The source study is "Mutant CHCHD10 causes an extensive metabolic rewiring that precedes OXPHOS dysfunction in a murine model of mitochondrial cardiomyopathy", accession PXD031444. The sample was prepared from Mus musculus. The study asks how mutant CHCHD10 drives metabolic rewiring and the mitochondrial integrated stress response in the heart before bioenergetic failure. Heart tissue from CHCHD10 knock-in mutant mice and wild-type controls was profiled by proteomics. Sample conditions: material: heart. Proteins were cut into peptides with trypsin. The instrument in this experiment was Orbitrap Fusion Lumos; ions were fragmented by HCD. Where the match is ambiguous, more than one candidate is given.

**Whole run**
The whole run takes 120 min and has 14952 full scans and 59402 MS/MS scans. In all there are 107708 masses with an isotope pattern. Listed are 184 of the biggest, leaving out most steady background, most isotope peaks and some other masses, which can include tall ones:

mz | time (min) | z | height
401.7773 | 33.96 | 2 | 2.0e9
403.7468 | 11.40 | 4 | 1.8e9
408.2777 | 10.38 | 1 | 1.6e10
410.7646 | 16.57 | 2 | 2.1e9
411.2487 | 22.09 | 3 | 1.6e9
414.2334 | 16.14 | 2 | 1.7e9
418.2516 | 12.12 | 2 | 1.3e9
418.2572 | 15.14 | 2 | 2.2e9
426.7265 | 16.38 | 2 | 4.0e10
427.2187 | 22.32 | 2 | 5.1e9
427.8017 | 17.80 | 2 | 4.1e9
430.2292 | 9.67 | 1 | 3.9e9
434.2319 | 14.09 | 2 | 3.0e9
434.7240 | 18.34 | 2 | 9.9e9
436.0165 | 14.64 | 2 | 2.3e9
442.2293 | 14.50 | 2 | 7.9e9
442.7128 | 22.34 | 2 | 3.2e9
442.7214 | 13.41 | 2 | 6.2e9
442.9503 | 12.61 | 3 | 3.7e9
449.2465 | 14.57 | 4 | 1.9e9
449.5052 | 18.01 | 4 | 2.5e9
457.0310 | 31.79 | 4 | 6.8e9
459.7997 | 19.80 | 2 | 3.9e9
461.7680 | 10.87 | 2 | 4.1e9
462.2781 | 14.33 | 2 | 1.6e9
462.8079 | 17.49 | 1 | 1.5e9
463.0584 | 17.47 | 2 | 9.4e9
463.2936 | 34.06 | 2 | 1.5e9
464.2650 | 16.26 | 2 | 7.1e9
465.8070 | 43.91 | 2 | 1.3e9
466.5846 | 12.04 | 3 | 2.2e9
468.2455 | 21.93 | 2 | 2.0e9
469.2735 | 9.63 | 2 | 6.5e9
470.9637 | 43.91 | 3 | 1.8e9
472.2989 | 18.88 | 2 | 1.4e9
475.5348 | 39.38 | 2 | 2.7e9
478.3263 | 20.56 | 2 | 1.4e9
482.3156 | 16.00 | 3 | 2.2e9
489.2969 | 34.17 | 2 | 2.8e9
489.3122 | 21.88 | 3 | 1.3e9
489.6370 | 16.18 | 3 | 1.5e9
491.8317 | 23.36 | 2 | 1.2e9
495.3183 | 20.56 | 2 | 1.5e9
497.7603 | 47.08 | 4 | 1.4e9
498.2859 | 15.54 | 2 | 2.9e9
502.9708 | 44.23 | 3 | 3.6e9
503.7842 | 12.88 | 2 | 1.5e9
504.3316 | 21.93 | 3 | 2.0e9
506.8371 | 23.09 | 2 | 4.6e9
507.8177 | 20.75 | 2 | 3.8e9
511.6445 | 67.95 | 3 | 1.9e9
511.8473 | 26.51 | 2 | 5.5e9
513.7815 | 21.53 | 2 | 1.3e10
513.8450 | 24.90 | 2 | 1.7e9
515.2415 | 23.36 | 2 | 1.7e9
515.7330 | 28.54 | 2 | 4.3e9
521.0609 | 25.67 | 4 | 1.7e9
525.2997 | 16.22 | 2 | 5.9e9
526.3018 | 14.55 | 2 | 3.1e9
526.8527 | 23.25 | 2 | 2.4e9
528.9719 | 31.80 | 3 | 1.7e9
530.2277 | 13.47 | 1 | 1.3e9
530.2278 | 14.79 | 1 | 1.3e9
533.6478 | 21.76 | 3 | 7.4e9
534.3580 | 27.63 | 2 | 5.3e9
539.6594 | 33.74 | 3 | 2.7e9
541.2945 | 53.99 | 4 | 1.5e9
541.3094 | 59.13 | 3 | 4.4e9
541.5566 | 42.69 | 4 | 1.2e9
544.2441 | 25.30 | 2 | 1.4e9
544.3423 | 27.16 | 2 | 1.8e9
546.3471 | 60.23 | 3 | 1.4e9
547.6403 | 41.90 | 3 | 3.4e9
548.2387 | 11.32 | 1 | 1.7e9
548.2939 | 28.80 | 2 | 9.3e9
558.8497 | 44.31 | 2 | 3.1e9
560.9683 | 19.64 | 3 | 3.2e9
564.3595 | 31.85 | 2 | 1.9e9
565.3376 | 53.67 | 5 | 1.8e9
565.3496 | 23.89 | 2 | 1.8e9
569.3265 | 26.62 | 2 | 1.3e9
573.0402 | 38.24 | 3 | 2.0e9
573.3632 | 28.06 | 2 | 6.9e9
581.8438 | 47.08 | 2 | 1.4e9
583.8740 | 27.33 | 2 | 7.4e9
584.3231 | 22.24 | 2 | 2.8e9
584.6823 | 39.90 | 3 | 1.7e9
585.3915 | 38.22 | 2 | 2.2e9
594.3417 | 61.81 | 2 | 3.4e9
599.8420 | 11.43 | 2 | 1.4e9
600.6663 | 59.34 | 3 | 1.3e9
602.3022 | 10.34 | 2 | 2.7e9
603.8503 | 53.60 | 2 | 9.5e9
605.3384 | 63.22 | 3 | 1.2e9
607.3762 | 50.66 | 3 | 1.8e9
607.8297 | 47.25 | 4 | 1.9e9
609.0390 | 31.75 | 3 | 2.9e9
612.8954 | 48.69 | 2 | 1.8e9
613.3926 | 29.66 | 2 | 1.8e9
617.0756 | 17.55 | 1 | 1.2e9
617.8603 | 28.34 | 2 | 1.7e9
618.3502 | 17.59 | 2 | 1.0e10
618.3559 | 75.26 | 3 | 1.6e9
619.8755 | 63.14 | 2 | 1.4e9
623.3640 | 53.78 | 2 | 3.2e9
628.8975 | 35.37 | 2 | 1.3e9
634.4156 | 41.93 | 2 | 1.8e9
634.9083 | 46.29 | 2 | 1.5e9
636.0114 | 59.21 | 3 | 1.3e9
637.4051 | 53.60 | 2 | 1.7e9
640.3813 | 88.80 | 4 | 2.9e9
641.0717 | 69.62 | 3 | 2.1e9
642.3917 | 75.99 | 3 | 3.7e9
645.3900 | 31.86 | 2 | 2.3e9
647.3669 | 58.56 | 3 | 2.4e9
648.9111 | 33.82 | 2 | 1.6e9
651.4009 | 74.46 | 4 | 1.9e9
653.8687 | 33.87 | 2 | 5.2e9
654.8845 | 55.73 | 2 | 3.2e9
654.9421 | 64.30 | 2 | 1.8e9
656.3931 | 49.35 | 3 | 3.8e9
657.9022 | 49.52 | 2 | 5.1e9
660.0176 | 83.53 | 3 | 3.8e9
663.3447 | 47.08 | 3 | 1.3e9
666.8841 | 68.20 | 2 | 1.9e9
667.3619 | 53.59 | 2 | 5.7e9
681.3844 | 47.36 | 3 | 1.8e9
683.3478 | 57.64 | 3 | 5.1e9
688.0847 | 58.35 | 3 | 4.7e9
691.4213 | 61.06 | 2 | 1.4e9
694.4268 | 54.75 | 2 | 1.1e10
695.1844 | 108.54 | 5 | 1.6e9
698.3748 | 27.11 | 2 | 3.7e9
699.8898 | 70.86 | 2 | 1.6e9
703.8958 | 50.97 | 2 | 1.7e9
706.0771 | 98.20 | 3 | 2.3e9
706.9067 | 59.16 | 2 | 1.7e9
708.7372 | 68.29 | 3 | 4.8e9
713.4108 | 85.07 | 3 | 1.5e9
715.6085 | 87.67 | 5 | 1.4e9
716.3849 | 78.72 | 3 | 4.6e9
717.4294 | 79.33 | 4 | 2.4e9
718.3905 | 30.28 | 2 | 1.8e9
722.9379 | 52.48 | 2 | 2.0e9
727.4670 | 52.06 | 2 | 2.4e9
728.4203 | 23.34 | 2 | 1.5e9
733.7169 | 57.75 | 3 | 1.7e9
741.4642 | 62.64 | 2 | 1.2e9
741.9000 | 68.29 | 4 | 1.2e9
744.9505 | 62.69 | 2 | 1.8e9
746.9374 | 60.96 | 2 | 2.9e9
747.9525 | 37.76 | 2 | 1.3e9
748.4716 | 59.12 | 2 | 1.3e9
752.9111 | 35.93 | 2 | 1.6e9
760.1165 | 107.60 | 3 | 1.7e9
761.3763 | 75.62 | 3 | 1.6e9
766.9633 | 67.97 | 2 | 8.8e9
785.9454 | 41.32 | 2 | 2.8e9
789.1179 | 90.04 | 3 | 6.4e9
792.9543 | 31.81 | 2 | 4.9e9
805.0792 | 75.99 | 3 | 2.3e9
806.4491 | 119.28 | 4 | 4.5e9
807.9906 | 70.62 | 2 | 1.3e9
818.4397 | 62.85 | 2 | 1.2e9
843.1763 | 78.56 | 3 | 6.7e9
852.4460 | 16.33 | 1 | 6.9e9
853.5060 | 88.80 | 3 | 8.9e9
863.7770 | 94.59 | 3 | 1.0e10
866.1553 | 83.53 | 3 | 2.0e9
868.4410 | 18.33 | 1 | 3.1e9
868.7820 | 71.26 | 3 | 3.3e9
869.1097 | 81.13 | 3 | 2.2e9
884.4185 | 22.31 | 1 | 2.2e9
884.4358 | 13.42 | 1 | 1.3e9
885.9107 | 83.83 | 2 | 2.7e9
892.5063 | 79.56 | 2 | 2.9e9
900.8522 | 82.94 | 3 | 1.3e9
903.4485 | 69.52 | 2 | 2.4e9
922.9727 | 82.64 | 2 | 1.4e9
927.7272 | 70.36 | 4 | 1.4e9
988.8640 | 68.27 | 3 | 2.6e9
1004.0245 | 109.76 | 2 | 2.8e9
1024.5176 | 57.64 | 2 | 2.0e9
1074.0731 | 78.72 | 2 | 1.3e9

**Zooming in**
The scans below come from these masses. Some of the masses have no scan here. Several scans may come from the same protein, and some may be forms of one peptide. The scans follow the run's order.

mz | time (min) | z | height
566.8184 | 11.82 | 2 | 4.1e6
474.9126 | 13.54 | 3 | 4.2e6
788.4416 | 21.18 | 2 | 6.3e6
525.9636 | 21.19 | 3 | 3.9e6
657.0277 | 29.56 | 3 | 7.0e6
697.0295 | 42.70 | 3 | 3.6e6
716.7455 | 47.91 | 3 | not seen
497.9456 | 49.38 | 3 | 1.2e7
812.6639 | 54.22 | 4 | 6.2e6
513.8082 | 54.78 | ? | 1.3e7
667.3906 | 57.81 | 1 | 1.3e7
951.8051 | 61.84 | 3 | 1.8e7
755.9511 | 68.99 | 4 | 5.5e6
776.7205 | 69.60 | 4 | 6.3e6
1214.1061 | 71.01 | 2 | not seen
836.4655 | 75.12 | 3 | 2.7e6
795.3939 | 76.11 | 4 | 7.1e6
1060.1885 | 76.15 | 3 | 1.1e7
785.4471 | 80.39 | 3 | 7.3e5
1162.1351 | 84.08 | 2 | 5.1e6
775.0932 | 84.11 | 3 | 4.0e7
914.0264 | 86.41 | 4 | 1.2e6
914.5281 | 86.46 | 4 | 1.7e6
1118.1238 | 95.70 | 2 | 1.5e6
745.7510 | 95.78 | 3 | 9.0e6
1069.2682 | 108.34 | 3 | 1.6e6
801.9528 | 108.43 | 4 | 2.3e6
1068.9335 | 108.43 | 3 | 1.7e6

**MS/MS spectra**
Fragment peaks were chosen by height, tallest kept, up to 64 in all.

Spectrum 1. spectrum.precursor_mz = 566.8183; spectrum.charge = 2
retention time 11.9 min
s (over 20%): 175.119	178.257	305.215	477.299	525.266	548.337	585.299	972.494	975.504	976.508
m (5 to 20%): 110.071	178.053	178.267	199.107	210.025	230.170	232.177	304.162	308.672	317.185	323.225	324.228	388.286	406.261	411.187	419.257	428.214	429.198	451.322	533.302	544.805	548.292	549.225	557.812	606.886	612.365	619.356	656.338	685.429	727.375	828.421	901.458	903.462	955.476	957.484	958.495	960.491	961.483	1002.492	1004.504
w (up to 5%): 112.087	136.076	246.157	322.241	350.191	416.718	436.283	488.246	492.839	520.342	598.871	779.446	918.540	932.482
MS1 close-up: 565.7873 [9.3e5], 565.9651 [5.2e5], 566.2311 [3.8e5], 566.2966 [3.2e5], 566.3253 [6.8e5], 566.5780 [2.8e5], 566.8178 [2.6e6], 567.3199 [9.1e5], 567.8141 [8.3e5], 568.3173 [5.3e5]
Candidate: (+304.21)-TAAPPSER (0.98)
Annotation: imm(R-NH3) (112.087); y1 (175.119); y2 (304.162); tag ion (305.215); b1 (406.261); int. PPSE (411.187); b2 (477.299); y4 (488.246); a3 (520.342); b3 (548.337); p-H2O²⁺ (557.812); y5 (585.299); y6 (656.338); y7 (727.375)

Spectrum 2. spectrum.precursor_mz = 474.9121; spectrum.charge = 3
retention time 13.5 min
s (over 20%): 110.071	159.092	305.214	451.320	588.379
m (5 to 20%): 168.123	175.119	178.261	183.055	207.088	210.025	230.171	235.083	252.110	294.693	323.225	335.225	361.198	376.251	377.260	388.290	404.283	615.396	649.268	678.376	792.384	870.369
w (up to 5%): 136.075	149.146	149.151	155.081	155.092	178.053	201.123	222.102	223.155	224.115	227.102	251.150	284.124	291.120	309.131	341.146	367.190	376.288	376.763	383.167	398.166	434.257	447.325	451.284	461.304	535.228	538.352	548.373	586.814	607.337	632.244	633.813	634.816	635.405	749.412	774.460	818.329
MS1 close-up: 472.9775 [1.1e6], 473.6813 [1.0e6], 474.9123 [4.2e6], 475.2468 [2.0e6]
Candidate: HNGPENWHK(+304.21) (0.99)
Annotation: imm(H) (110.071); int. GP (155.081); imm(W) (159.092); a2 (224.115); int. PE (227.102); b2-NH3 (235.083); b2 (252.110); int. GPE (284.124); b3-H2O (291.120); y2²⁺ (294.693); tag ion (305.214); b3 (309.131); int. PEN (341.146); int. NGPE (398.166); y1 (451.320); b5 (535.228); y2 (588.379); b6-NH3 (632.244); y8-NH3²⁺ (634.816); b6 (649.268); y3 (774.460); b7-NH3 (818.329)

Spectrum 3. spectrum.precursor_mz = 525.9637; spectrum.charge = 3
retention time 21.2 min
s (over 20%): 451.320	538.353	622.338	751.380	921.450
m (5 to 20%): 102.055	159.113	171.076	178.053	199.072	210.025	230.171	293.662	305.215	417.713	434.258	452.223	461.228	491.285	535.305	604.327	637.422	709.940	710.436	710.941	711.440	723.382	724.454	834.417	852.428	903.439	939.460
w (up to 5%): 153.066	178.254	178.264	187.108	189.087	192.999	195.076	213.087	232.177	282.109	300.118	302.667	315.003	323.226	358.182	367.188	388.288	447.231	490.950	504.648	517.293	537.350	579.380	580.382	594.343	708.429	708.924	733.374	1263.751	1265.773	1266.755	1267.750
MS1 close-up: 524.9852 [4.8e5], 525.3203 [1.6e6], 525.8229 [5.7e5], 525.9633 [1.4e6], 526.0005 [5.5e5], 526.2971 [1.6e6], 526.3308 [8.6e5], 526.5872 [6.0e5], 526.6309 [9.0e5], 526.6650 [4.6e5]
Candidate: (+304.21)-ETSETSVSK(+304.21) (0.99)
Annotation: imm(E) (102.055); int. SV-CO (159.113); int. TS-H2O (171.076); int. SV (187.108); int. TS (189.087); tag ion (305.215); b1 (434.258); y1 (451.320); b2-H2O (517.293); b2 (535.305); y2 (538.353); a3 (594.343); b3-H2O (604.327); b3 (622.338); y3 (637.422); a4 (723.382); y4 (724.454); b4-H2O (733.374); b4 (751.380); b5-H2O (834.417); b5 (852.428); b6-H2O (921.450); b6 (939.460)

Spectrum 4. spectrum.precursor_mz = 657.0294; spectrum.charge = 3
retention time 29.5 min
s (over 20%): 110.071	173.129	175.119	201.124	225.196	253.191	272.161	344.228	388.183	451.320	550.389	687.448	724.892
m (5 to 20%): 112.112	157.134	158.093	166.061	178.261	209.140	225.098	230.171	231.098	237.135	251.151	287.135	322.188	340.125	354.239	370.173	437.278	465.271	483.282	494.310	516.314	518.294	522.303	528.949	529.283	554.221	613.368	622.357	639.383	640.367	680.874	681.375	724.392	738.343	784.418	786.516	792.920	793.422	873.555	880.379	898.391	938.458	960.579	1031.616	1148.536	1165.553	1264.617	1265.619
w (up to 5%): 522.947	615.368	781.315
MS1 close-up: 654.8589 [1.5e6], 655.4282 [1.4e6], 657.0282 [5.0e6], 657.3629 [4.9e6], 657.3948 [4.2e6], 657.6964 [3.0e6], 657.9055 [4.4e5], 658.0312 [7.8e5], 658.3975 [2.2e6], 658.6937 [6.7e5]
Candidate: TVAIHSDVDASSVHVK(+304.21) (0.99)
Annotation: imm(H) (110.071); a2 (173.129); b2 (201.124); int. VH-CO (209.140); int. HS (225.098); int. VH (237.135); int. IH (251.151); b3 (272.161); int. AIH (322.188); int. HSD (340.125); y3²⁺ (344.228); y5²⁺ (437.278); y1 (451.320); a5 (494.310); y7²⁺ (516.314); b5 (522.303); y2 (550.389); y10²⁺ (680.874); y10²⁺ iso1 (681.375); y3 (687.448); y11²⁺ (724.392); y11²⁺ iso1 (724.892); y4 (786.516); y12²⁺ (792.920); y12²⁺ iso1 (793.422); y5 (873.555); b9 (938.458); y6 (960.579); y7 (1031.616); b12-H2O (1165.553); b13-H2O (1264.617); b13-H2O iso1 (1265.619)

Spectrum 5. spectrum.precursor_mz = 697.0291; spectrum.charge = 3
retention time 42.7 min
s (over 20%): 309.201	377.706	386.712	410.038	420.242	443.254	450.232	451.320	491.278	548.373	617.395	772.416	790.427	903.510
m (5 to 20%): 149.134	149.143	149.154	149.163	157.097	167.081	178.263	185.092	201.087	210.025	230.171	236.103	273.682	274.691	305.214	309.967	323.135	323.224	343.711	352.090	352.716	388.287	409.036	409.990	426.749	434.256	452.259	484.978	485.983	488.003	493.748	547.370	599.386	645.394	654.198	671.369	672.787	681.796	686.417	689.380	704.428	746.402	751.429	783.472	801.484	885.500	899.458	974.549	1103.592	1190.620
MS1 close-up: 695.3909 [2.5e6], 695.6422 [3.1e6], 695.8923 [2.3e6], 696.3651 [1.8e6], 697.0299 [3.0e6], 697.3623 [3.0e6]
Candidate: (+304.21)-DAPTTLAESPSS(+79.97)PK(+304.21) (0.99)
Annotation: int. SP-CO (157.097); int. SP-H2O (167.081); int. SP (185.092); int. AE (201.087); y2²⁺ (274.691); tag ion (305.214); y3-H3PO4²⁺ (309.201); int. PSS(+79.97) (352.090); y4-H3PO4²⁺ (352.716); b1 (420.242); y5²⁺ (450.232); y1 (451.320); b2 (491.278); y6²⁺ (493.748); y2 (548.373); y3-H3PO4 (617.395); b4-H2O (671.369); b4 (689.380); y4-H3PO4 (704.428); b5-H2O (772.416); b5 (790.427); y5-H3PO4 (801.484); b6-H2O (885.500); y5 (899.458); b6 (903.510); b7 (974.549); b8 (1103.592); b9 (1190.620)

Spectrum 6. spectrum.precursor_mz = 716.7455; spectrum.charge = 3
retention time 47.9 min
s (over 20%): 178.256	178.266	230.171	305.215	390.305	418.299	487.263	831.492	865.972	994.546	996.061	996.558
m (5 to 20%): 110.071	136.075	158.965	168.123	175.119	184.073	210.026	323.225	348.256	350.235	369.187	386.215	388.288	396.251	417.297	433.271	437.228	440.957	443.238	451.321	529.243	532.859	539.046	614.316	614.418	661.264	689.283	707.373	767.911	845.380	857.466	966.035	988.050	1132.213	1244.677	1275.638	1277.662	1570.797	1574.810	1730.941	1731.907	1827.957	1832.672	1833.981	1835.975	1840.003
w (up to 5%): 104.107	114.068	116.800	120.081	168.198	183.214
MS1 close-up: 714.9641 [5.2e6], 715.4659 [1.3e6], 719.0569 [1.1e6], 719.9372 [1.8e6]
Candidate: (+304.21)-IPVGSLK(+304.21)NEDTPNR (0.98)
Annotation: y1 (175.119); tag ion (305.215); y3-NH3 (369.187); y3 (386.215); a1 (390.305); b1 (418.299); y4 (487.263); b3 (614.418); y11²⁺ (767.911); b10²⁺ (831.492); y7 (845.380); y13-NH3²⁺ (857.466); y13²⁺ (865.972); y13 (1730.941)

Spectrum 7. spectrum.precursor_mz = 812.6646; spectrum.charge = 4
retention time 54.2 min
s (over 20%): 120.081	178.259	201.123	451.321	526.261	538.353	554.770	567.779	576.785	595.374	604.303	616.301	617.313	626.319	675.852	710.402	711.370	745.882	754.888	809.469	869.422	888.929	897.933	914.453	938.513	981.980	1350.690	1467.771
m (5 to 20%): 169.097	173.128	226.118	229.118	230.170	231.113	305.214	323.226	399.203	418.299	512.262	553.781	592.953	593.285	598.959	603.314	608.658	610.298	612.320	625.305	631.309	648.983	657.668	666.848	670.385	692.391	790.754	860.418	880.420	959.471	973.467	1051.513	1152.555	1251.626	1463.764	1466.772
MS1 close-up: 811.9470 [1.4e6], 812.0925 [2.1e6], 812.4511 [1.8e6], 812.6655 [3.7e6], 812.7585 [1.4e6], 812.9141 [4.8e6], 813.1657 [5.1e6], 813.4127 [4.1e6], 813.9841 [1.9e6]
Candidate: (+304.21)-LHDEDHTVVASNN(+0.98)GPAFTVEVDGSK(+304.21) (0.85); (+304.21)-LHDEDHTVVASN(+0.98)NGPAFTVEVDGSK(+304.21) (0.10)
Too few site-determining ions to place the modification firmly.
Annotation, taking the likeliest candidate: imm(F) (120.081); int. PA (169.097); int. TV-CO (173.128); int. TV (201.123); int. GPA (226.118); int. VE (229.118); tag ion (305.214); b1 (418.299); y1 (451.321); b6²⁺ (526.261); y2 (538.353); b7-H2O²⁺ (567.779); b7²⁺ (576.785); y3 (595.374); b14³⁺ (598.959); b8-H2O²⁺ (617.313); b8²⁺ (626.319); b15³⁺ (631.309); b9-H2O²⁺ (666.848); b3 (670.385); b9²⁺ (675.852); y4-H2O (692.391); y4 (710.402); b10²⁺ (711.370); b11-H2O²⁺ (745.882); b11²⁺ (754.888); y5 (809.469); b13-H2O²⁺ (860.418); b13²⁺ (869.422); b14-H2O²⁺ (888.929); b14²⁺ (897.933); b5 (914.453); y6 (938.513); b16-NH3²⁺ (973.467); b16²⁺ (981.980); b6 (1051.513); b7 (1152.555); b8 (1251.626); b9 (1350.690)

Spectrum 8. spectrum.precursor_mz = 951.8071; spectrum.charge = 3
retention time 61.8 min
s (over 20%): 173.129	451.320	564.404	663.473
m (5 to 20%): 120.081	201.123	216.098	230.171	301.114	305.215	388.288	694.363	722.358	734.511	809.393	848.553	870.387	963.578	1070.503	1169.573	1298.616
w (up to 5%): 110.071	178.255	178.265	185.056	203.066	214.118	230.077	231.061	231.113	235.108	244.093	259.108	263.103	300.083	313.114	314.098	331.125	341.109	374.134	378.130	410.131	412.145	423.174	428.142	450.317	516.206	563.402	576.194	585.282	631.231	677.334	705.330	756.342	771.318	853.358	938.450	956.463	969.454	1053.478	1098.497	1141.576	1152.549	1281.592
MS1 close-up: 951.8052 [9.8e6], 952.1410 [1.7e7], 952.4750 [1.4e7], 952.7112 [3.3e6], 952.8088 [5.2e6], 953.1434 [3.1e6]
Candidate: SIVNNGHSFNVEFDDSQDNAVLK(+304.21) (0.99)
Annotation: imm(H) (110.071); imm(F) (120.081); a2 (173.129); int. DS-H2O (185.056); b2 (201.123); int. DS (203.066); int. VN (214.118); int. SQ (216.098); int. DN (230.077); int. DD (231.061); int. SF (235.108); int. QD (244.093); int. FD (263.103); int. DNA (301.114); tag ion (305.215); int. DSQ-H2O (313.114); int. DSQ (331.125); int. FDD (378.130); int. NNGH (423.174); y1 (451.320); y2 (564.404); y3 (663.473); a7 (694.363); b7-NH3 (705.330); b7 (722.358); y4 (734.511); b8 (809.393); y5 (848.553); b9-H2O (938.450); b9 (956.463); y6 (963.578); b10-NH3 (1053.478); b10 (1070.503); a11 (1141.576); b11-NH3 (1152.549); b11 (1169.573); b12-NH3 (1281.592); b12 (1298.616)

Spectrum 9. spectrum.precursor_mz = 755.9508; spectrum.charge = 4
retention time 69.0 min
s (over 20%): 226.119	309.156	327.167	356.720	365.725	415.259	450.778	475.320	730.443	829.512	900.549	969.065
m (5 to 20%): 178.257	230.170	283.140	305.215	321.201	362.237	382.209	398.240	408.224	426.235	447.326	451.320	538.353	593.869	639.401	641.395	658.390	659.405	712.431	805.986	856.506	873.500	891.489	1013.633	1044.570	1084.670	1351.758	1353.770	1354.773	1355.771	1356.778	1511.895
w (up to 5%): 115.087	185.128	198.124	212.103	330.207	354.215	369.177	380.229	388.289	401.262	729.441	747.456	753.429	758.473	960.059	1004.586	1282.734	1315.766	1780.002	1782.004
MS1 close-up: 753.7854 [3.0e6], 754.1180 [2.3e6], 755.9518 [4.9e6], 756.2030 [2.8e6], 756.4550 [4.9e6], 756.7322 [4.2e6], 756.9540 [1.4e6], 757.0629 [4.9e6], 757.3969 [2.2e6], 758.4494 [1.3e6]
Candidate: (+304.21)-GLPSAVALAPQTVPVEK(+304.21)DTSK(+304.21) (0.99)
Annotation: int. AL (185.128); int. PQ-CO (198.124); int. PQ (226.119); tag ion (305.215); int. PQT-H2O (309.156); int. PQT (327.167); b1 (362.237); int. PQTV (426.235); a2 (447.326); y1 (451.320); b2 (475.320); y2 (538.353); y5²⁺ (593.869); y3 (639.401); b4-H2O (641.395); y6²⁺ (658.390); b4 (659.405); b5-H2O (712.431); b5 (730.443); int. PVEK(+304.21) (758.473); y9²⁺ (805.986); b6 (829.512); y10²⁺ (856.506); int. PVEK(+304.21)D (873.500); b7 (900.549); y12-H2O²⁺ (960.059); y12²⁺ (969.065); y13²⁺ (1004.586); b8 (1013.633); b9 (1084.670); y6 (1315.766); y8 (1511.895)

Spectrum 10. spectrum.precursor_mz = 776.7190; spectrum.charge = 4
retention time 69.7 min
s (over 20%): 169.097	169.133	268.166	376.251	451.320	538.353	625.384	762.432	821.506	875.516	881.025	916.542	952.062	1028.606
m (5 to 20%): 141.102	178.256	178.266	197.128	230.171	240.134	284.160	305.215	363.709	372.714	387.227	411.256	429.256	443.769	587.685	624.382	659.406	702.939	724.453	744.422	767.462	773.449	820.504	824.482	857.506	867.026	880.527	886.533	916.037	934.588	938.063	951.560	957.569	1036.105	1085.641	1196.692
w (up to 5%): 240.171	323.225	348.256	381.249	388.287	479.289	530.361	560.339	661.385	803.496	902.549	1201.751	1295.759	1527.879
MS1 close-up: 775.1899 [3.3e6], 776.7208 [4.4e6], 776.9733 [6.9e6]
Candidate: (+304.21)-APSTTIPK(+304.21)ENLAAPAVLPVSSK(+304.21) (0.99)
Annotation: int. AP-CO (141.102); int. AP (169.097); int. PV-CO (169.133); int. PV (197.128); int. AAP (240.134); int. PAV (268.166); int. PVS (284.160); tag ion (305.215); a1 (348.256); b1 (376.251); int. PAVL (381.249); y5²⁺ (411.256); y1 (451.320); int. PK(+304.21) (530.361); y2 (538.353); b3 (560.339); y3 (625.384); int. PK(+304.21)E (659.406); b4 (661.385); b8²⁺ (702.939); y4 (724.453); b5-H2O (744.422); b5 (762.432); b9²⁺ (767.462); int. PK(+304.21)EN (773.449); y5-H2O (803.496); y5 (821.506); b10²⁺ (824.482); b6-H2O (857.506); b6 (875.516); b11²⁺ (881.025); int. PK(+304.21)ENL (886.533); b12²⁺ (916.542); y6 (934.588); b13²⁺ (952.062); int. PK(+304.21)ENLA (957.569); b15²⁺ (1036.105); b16²⁺ (1085.641); y9 (1201.751)

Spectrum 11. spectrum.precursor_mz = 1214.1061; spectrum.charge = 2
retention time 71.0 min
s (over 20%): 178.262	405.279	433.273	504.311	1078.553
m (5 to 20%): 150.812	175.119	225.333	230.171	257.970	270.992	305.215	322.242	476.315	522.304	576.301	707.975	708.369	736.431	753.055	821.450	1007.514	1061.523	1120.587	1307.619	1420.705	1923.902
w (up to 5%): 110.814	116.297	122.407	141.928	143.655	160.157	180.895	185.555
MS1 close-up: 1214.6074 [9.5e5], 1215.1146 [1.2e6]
Candidate: (+304.21)-QAPYENLNDQELGEYLAR (0.99)
Annotation: y1 (175.119); tag ion (305.215); a1 (405.279); b1 (433.273); a2 (476.315); b2 (504.311); y4 (522.304); y6 (708.369); y7 (821.450); b6 (1007.514); y9-NH3 (1061.523); y9 (1078.553); b7 (1120.587); y11 (1307.619); y12 (1420.705); y16 (1923.902)

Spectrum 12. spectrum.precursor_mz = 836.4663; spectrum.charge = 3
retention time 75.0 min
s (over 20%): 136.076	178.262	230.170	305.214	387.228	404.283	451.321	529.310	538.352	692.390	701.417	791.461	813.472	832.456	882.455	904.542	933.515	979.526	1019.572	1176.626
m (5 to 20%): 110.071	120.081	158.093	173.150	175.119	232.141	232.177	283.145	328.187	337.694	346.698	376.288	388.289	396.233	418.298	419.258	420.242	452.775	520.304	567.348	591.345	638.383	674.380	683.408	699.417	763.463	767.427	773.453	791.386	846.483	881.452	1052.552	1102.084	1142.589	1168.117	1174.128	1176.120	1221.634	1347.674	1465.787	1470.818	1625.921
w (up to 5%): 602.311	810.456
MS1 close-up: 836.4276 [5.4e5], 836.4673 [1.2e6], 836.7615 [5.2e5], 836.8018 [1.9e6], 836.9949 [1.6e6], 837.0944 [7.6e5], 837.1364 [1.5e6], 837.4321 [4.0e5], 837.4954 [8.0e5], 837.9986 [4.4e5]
Candidate: (+304.21)-VYAEDPYK(+304.21)SFGLPSIGR (0.99)
Annotation: imm(F) (120.081); imm(Y) (136.076); y1-NH3 (158.093); y1 (175.119); y2 (232.141); tag ion (305.214); a1 (376.288); b1 (404.283); y5 (529.310); b2 (567.348); b3 (638.383); y10²⁺ (683.408); y7 (699.417); b4 (767.427); y12²⁺ (813.472); y8 (846.483); b5 (882.455); y9 (933.515); y16²⁺ (1052.552); y12 (1625.921)

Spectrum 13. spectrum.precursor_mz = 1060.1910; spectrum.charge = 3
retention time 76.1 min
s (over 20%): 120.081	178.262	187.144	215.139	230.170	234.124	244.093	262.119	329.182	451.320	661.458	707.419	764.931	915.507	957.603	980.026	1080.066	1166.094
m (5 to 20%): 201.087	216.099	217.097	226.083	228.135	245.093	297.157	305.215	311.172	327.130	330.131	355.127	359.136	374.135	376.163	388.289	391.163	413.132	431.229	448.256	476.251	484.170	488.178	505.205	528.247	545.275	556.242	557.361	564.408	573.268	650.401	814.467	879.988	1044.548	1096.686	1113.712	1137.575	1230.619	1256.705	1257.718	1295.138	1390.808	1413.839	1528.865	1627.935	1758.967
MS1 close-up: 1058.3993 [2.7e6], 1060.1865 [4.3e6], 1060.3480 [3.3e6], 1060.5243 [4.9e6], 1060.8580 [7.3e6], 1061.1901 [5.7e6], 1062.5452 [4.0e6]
Candidate: TLNFNEEGDAEEAMVDNWRPAQPLK(+304.21) (0.99)
Annotation: imm(F) (120.081); a2 (187.144); int. AE (201.087); b2 (215.139); int. NE-CO (216.099); int. NE-H2O (226.083); int. LN (228.135); int. NF-CO (234.124); int. NE (244.093); int. NF (262.119); int. PAQ (297.157); tag ion (305.215); b3-H2O (311.172); b3 (329.182); int. AEE (330.131); int. NFN (376.163); int. FNE (391.163); a4 (448.256); y1 (451.320); b4 (476.251); int. NFNE (505.205); y7²⁺ (557.361); y2 (564.408); b5-NH3 (573.268); y8²⁺ (650.401); y3 (661.458); y9²⁺ (707.419); y10²⁺ (764.931); y11²⁺ (814.467); y12²⁺ (879.988); y13²⁺ (915.507); y6 (957.603); y14²⁺ (980.026); y15²⁺ (1044.548); y16²⁺ (1080.066); y7-NH3 (1096.686); y7 (1113.712); y17²⁺ (1137.575); y18²⁺ (1166.094); y19²⁺ (1230.619); y20²⁺ (1295.138); y9 (1413.839); y10 (1528.865); y11 (1627.935); y12 (1758.967)

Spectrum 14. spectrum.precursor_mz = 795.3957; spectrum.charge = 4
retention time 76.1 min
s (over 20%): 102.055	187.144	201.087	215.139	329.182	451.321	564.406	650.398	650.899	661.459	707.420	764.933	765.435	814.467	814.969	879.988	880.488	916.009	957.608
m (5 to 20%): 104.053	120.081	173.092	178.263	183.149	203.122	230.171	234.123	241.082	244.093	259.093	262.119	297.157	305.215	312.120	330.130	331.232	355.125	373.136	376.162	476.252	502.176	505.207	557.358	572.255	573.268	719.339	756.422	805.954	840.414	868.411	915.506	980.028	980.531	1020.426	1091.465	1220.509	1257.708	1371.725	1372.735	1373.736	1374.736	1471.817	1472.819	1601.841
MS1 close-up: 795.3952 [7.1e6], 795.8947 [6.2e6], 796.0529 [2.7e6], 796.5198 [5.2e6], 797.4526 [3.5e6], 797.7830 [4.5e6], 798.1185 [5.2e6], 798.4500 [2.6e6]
The same neutral mass as scan 13, in a different charge state and at about the same time. The peaks in common include that scan's y7²⁺, y8²⁺, y9²⁺, y10²⁺, y11²⁺, y12²⁺, y13²⁺ and y14²⁺.
Candidate: TLNFNEEGDAEEAMVDNWRPAQPLK(+304.21) (0.99)
Annotation: imm(E) (102.055); imm(M) (104.053); imm(F) (120.081); int. AE-CO (173.092); a2 (187.144); int. AE (201.087); b2 (215.139); int. NF-CO (234.123); int. EE-H2O (241.082); int. NE (244.093); int. EE (259.093); int. NF (262.119); int. PAQ (297.157); tag ion (305.215); int. AEE-H2O (312.120); b3 (329.182); int. AEE (330.130); y3²⁺ (331.232); int. NEE-H2O (355.125); int. NEE (373.136); int. NFN (376.162); y1 (451.321); b4 (476.252); int. NFNE (505.207); y7²⁺ (557.358); y2 (564.406); int. DNWR (572.255); b5-NH3 (573.268); y8²⁺ (650.398); y8²⁺ iso1 (650.899); y3 (661.459); y9²⁺ (707.420); b6 (719.339); y10-NH3²⁺ (756.422); y10²⁺ (764.933); y10²⁺ iso1 (765.435); y11-NH3²⁺ (805.954); y11²⁺ (814.467); y11²⁺ iso1 (814.969); y12²⁺ (879.988); y12²⁺ iso1 (880.488); y13²⁺ (915.506); y13²⁺ iso1 (916.009); y6 (957.608); y14²⁺ (980.028); y14²⁺ iso1 (980.531); b9 (1020.426); b10 (1091.465); b11 (1220.509)

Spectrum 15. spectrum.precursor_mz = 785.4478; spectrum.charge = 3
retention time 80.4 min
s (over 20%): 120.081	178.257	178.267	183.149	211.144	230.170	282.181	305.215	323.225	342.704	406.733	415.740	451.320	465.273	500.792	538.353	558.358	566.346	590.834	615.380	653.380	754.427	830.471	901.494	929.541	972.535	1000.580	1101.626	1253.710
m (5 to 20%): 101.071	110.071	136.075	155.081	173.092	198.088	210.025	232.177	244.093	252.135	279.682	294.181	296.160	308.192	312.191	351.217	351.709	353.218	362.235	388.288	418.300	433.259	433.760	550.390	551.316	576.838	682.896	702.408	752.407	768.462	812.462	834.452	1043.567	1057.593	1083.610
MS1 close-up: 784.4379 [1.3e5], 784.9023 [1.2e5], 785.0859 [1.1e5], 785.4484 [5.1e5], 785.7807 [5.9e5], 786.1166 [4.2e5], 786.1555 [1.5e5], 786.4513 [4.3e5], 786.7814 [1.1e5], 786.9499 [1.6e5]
Candidate: (+304.21)-GPVGSQVATPLAAFTSDK(+304.21) (0.99)
Annotation: imm(Q) (101.071); imm(F) (120.081); int. AT-H2O (155.081); int. AT (173.092); int. PL-CO (183.149); int. PL (211.144); int. PLA (282.181); int. TPL-H2O (294.181); tag ion (305.215); int. TPL (312.191); int. PLAA (353.218); b1 (362.235); y1 (451.320); b3 (558.358); y2 (566.346); b4 (615.380); y3 (653.380); b5 (702.408); y4 (754.427); b6-H2O (812.462); b6 (830.471); y5 (901.494); b7 (929.541); y6 (972.535); b8 (1000.580); y7 (1043.567); b9-H2O (1083.610); b9 (1101.626); y9 (1253.710)

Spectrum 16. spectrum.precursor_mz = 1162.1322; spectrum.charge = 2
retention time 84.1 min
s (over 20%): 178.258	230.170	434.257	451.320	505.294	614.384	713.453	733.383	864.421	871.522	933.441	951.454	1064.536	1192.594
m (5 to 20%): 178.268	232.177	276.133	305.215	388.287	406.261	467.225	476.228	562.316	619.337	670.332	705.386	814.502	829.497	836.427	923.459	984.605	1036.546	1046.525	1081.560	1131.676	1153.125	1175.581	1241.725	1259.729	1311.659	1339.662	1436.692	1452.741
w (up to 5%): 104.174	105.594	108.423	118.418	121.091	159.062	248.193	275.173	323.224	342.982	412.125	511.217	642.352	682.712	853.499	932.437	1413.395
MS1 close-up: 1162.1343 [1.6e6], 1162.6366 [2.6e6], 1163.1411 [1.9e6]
Candidate: (+304.21)-EAGGNMSIQFLGTVYK(+304.21) (0.99)
Annotation: int. QF (276.133); tag ion (305.215); a1 (406.261); b1 (434.257); y1 (451.320); b2 (505.294); b3 (562.316); y2 (614.384); b4 (619.337); a5 (705.386); y3 (713.453); b5 (733.383); y4 (814.502); a6 (836.427); b6 (864.421); y5 (871.522); a7 (923.459); b7-H2O (933.441); b7 (951.454); y6 (984.605); a8 (1036.546); b8-H2O (1046.525); b8 (1064.536); y7 (1131.676); p-H2O²⁺ (1153.125); b9 (1192.594); y8-H2O (1241.725); y8 (1259.729); b10 (1339.662); b11 (1452.741)

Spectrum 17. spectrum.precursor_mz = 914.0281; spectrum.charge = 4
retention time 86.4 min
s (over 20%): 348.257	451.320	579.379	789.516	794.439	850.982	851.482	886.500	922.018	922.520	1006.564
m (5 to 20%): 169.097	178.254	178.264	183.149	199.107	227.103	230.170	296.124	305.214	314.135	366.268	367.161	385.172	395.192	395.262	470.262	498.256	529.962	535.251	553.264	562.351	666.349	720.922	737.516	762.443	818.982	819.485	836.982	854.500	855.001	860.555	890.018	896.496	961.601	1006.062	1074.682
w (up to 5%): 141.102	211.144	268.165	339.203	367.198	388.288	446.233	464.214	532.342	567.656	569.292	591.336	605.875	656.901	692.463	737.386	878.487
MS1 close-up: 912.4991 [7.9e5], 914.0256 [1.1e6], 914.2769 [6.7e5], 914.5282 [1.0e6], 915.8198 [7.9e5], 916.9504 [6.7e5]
Candidate: (+304.21)-K(+304.21)GPTAFTEM(+15.99)LAAPAPESALAITAPIQK(+304.21) (0.99)
Annotation: int. AP-CO (141.102); int. AP (169.097); int. PI-CO (183.149); int. PT (199.107); int. PI (211.144); int. PE (227.103); int. PES-H2O (296.124); tag ion (305.214); int. PES (314.135); int. PIQ (339.203); int. APES (385.172); int. PAPE (395.192); y4²⁺ (395.262); y1 (451.320); int. PESAL (498.256); b5²⁺ (532.342); int. PAPESA (553.264); y2-NH3 (562.351); int. PESALA (569.292); y2 (579.379); b6²⁺ (605.875); y3 (692.463); b8²⁺ (720.922); b1 (737.516); y4 (789.516); b9²⁺ (794.439); b10²⁺ (850.982); b10²⁺ iso1 (851.482); y5 (860.555); b11²⁺ (886.500); b12²⁺ (922.018); b12²⁺ iso1 (922.520); y6 (961.601); b14²⁺ (1006.062); b14²⁺ iso1 (1006.564); y7 (1074.682)

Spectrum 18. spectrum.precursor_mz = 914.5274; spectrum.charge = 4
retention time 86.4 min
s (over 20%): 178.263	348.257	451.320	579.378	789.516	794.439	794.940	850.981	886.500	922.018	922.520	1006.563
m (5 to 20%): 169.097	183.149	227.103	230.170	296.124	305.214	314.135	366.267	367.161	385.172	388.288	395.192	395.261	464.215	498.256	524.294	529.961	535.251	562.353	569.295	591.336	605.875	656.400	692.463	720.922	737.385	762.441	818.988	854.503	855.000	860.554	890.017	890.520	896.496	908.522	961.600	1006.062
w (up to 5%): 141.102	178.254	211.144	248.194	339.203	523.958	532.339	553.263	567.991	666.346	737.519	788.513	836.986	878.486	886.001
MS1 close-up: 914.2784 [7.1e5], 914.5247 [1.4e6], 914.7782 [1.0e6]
Candidate: (+304.21)-K(+304.21)GPTAFTEM(+15.99)LAAPAPESALAITAPIQK(+304.21) isolated at M+2 (0.99)
Annotation: int. AP-CO (141.102); int. AP (169.097); int. PI-CO (183.149); int. PI (211.144); int. PE (227.103); int. PES-H2O (296.124); tag ion (305.214); int. PES (314.135); int. PIQ (339.203); int. APES (385.172); int. PAPE (395.192); y4²⁺ (395.261); y1 (451.320); int. PESAL (498.256); b5²⁺ (532.339); int. PAPESA (553.263); y2-NH3 (562.353); int. PESALA (569.295); y2 (579.378); b6²⁺ (605.875); b7²⁺ (656.400); y3 (692.463); b8²⁺ (720.922); b1 (737.519); y4 (789.516); b9²⁺ (794.439); b9²⁺ iso1 (794.940); b10²⁺ (850.981); y5 (860.554); b11²⁺ (886.500); b12²⁺ (922.018); b12²⁺ iso1 (922.520); y6 (961.600); b14²⁺ (1006.062); b14²⁺ iso1 (1006.563)

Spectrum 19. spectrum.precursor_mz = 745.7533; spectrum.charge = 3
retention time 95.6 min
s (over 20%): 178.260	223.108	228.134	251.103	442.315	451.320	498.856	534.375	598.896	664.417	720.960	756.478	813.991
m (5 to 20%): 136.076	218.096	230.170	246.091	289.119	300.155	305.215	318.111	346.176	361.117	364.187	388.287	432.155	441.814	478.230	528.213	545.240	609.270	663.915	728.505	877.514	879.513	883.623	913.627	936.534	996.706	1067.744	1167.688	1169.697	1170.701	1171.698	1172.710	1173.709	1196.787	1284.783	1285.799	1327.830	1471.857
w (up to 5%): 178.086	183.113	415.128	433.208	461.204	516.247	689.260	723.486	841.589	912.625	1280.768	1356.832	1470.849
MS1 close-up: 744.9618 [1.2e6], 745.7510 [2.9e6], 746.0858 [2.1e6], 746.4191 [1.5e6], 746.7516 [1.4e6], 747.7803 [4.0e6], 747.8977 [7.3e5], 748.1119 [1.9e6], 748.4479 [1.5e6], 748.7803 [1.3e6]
Candidate: SYLNMDAIMEAIK(+304.21)K(+304.21) (0.99)
Annotation: imm(Y) (136.076); int. NM-CO (218.096); a2 (223.108); int. LN (228.134); int. NM (246.091); b2 (251.103); int. DAI (300.155); tag ion (305.215); int. MDA (318.111); b3-H2O (346.176); int. NMD (361.117); b3 (364.187); int. NMDA (432.155); y2²⁺ (442.315); y1 (451.320); b4-NH3 (461.204); b4 (478.230); y3²⁺ (498.856); y4²⁺ (534.375); y5²⁺ (598.896); b5 (609.270); y6²⁺ (664.417); y7²⁺ (720.960); y8²⁺ (756.478); y9²⁺ (813.991); y10²⁺ (879.513); y2 (883.623); y11²⁺ (936.534); y3 (996.706); y4 (1067.744); y5 (1196.787); y6 (1327.830)

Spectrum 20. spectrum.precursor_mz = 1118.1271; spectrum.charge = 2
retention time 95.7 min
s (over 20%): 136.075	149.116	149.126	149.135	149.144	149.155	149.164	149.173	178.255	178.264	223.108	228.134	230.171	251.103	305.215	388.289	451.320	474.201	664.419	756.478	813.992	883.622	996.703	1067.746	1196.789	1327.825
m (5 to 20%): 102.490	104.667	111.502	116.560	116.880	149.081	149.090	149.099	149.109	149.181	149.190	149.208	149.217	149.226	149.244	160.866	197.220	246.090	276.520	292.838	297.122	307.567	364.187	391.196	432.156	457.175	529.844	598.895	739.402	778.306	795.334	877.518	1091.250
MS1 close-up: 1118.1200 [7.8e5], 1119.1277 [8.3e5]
The same neutral mass as scan 19, at another charge and at about the same time. The peaks in common include scan 19's y1, y2, y3, y4, y5, y6, y8²⁺ and y9²⁺.
Candidate: SYLNMDAIMEAIK(+304.21)K(+304.21) (0.99)
Annotation: imm(Y) (136.075); a2 (223.108); b2 (251.103); tag ion (305.215); b3 (364.187); int. YLN (391.196); int. NMDA (432.156); y1 (451.320); int. LNMD (474.201); y8²⁺ (756.478); b7-NH3 (778.306); b7 (795.334); y9²⁺ (813.992); y2 (883.622); y3 (996.703); y4 (1067.746); y5 (1196.789); y6 (1327.825)

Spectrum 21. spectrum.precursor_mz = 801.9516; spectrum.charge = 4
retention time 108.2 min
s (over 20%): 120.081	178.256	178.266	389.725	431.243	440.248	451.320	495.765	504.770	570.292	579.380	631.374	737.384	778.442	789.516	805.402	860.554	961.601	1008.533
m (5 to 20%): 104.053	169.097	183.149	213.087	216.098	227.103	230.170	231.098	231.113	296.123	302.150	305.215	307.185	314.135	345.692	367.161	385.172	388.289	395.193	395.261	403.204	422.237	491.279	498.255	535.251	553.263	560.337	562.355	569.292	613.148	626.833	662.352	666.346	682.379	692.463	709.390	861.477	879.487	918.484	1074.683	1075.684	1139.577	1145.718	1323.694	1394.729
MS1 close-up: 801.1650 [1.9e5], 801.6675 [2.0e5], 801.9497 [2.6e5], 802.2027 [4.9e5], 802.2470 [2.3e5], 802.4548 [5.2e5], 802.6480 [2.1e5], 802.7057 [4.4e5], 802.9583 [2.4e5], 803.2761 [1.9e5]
Compared with scan 17, this peptide measures about 448.31 Da lighter. Recurring here: scan 17's y1, y2, y3, y4, y4²⁺, y5, y6 and y7.
Candidate: (+304.21)-GPTAFTEMLAAPAPESALAITAPIQK(+304.21) (0.99)
Annotation: imm(M) (104.053); imm(F) (120.081); int. AP (169.097); int. TE-H2O (213.087); int. PE (227.103); int. TE (231.098); int. PES-H2O (296.123); tag ion (305.215); int. PES (314.135); int. APES (385.172); int. PAPE (395.193); y4²⁺ (395.261); y1 (451.320); int. PESAL (498.255); int. PAPESA (553.263); b3 (560.337); y2-NH3 (562.355); int. PESALA (569.292); y2 (579.380); b4 (631.374); y3 (692.463); b5 (778.442); y4 (789.516); y5 (860.554); b6-H2O (861.477); b6 (879.487); y6 (961.601); b7 (1008.533); y7 (1074.683); y7 iso1 (1075.684); b8 (1139.577); y8 (1145.718); b10 (1323.694); b11 (1394.729)

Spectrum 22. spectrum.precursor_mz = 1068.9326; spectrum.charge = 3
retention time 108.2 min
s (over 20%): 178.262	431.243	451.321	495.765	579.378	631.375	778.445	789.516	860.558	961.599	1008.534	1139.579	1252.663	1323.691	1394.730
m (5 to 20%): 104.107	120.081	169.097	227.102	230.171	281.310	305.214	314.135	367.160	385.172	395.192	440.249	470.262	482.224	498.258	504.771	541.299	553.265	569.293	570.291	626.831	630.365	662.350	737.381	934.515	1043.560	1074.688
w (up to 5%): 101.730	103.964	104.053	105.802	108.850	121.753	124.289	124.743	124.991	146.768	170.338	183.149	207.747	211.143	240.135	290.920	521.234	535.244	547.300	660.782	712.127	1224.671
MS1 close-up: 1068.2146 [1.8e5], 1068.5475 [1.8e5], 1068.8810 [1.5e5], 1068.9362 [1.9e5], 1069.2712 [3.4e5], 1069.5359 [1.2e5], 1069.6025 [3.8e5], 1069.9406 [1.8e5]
Same neutral mass as scan 21, at another charge and at about the same time. The peaks in common include scan 21's b10, b11, y1, y2, y4, y5, y6 and y7.
Candidate: (+304.21)-GPTAFTEMLAAPAPESALAITAPIQK(+304.21) (0.99)
Annotation: imm(M) (104.053); imm(F) (120.081); int. AP (169.097); int. PI-CO (183.149); int. PI (211.143); int. PE (227.102); int. AAP (240.135); tag ion (305.214); int. PES (314.135); int. APES (385.172); int. PAPE (395.192); y1 (451.321); int. PAPES (482.224); int. PESAL (498.258); int. PAPESA (553.265); int. PESALA (569.293); y2 (579.378); b4 (631.375); b5 (778.445); y4 (789.516); y5 (860.558); y6 (961.599); b7 (1008.534); y7 (1074.688); b8 (1139.579); a9 (1224.671); b9 (1252.663); b10 (1323.691); b11 (1394.730)

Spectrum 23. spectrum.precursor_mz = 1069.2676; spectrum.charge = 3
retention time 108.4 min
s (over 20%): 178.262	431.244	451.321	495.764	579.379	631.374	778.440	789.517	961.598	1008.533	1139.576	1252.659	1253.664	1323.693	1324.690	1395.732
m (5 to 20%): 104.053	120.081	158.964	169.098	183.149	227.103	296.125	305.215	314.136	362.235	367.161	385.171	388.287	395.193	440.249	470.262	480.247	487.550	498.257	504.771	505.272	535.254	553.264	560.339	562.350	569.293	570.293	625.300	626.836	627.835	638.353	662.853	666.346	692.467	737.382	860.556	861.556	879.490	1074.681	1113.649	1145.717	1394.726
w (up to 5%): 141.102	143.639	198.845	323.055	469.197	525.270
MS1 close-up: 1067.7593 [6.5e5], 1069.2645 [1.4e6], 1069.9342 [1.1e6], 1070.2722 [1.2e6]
Candidate: (+304.21)-GPTAFTEMLAAPAPESALAITAPIQK(+304.21) isolated at M+1 (0.99)
Annotation: imm(M) (104.053); imm(F) (120.081); int. AP-CO (141.102); int. AP (169.098); int. PE (227.103); int. PES-H2O (296.125); tag ion (305.215); int. PES (314.136); b1 (362.235); int. APES (385.171); int. PAPE (395.193); y1 (451.321); int. PESAL (498.257); int. PAPESA (553.264); b3 (560.339); y2-NH3 (562.350); int. PESALA (569.293); int. PESALA iso1 (570.293); y2 (579.379); b4 (631.374); y3 (692.467); b5 (778.440); y4 (789.517); y5 (860.556); y5 iso1 (861.556); b6 (879.490); y6 (961.598); b7 (1008.533); y7 (1074.681); b8 (1139.576); y8 (1145.717); b9 (1252.659); b9 iso1 (1253.664); b10 (1323.693); b10 iso1 (1324.690); b11 (1394.726); b11 iso1 (1395.732)

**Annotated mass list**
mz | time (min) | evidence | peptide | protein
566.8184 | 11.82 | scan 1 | (+304.21)-TAAPPSER | Naca
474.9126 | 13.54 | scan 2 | HNGPENWHK(+304.21) | Ca2
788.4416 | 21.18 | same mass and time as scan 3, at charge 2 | (+304.21)-ETSETSVSK(+304.21) | Naca
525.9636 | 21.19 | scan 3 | (+304.21)-ETSETSVSK(+304.21) | Naca
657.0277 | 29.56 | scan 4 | TVAIHSDVDASSVHVK(+304.21) | Pcca
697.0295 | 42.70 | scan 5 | (+304.21)-DAPTTLAESPSS(+79.97)PK(+304.21) | Naca
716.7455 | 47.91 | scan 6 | (+304.21)-IPVGSLK(+304.21)NEDTPNR | Scg2
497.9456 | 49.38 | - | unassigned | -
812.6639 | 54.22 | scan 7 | (+304.21)-LHDEDHTVVASNN(+0.98)GPAFTVEVDGSK(+304.21) (site uncertain) | Pcca
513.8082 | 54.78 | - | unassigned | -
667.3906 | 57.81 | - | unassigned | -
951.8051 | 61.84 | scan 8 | SIVNNGHSFNVEFDDSQDNAVLK(+304.21) | Ca2
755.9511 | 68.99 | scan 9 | (+304.21)-GLPSAVALAPQTVPVEK(+304.21)DTSK(+304.21) | Naca
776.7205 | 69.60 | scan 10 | (+304.21)-APSTTIPK(+304.21)ENLAAPAVLPVSSK(+304.21) | Naca
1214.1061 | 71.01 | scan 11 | (+304.21)-QAPYENLNDQELGEYLAR | Scg2
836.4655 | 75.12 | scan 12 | (+304.21)-VYAEDPYK(+304.21)SFGLPSIGR | Pcca
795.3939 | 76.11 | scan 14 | TLNFNEEGDAEEAMVDNWRPAQPLK(+304.21) | Ca2
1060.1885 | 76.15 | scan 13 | TLNFNEEGDAEEAMVDNWRPAQPLK(+304.21) | Ca2
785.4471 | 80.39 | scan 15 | (+304.21)-GPVGSQVATPLAAFTSDK(+304.21) | Naca
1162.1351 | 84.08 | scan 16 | (+304.21)-EAGGNMSIQFLGTVYK(+304.21) | Pcca
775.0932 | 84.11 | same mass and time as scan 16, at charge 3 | (+304.21)-EAGGNMSIQFLGTVYK(+304.21) | Pcca
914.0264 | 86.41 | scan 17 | (+304.21)-K(+304.21)GPTAFTEM(+15.99)LAAPAPESALAITAPIQK(+304.21) | Naca
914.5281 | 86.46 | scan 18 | (+304.21)-K(+304.21)GPTAFTEM(+15.99)LAAPAPESALAITAPIQK(+304.21) isolated at M+2 | Naca
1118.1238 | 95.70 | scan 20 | SYLNMDAIMEAIK(+304.21)K(+304.21) | Pcca
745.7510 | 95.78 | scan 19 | SYLNMDAIMEAIK(+304.21)K(+304.21) | Pcca
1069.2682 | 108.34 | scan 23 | (+304.21)-GPTAFTEMLAAPAPESALAITAPIQK(+304.21) isolated at M+1 | Naca
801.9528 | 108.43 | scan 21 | (+304.21)-GPTAFTEMLAAPAPESALAITAPIQK(+304.21) | Naca
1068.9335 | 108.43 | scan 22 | (+304.21)-GPTAFTEMLAAPAPESALAITAPIQK(+304.21) | Naca

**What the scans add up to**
- Scans 1, 3, 5, 9, 10, 15, 17, 18, 21, 22 and 23: 8 peptides of Nascent polypeptide-associated complex subunit alpha, muscle-specific form (Naca, P70670). These scans cover residues 1481-1494, 1499-1506, 1625-1646, 1702-1710, 1780-1806, 1831-1851 and 1872-1889 of its 2187 residues.
- Scans 2, 8, 13 and 14: 3 peptides of Carbonic anhydrase 2 (Ca2, P00920). These scans cover residues 10-18, 58-80 and 227-251 of its 260 residues.
- Scans 4, 7, 12, 16, 19 and 20: 5 peptides of Propionyl-CoA carboxylase alpha chain, mitochondrial (Pcca, Q91ZA3). These scans cover residues 85-100, 116-129, 396-412, 561-585 and 616-631 of its 724 residues.
- Scans 6 and 11: 2 peptides of Secretogranin-2 (Scg2, Q03517). These scans cover residues 493-510 and 569-582 of its 617 residues.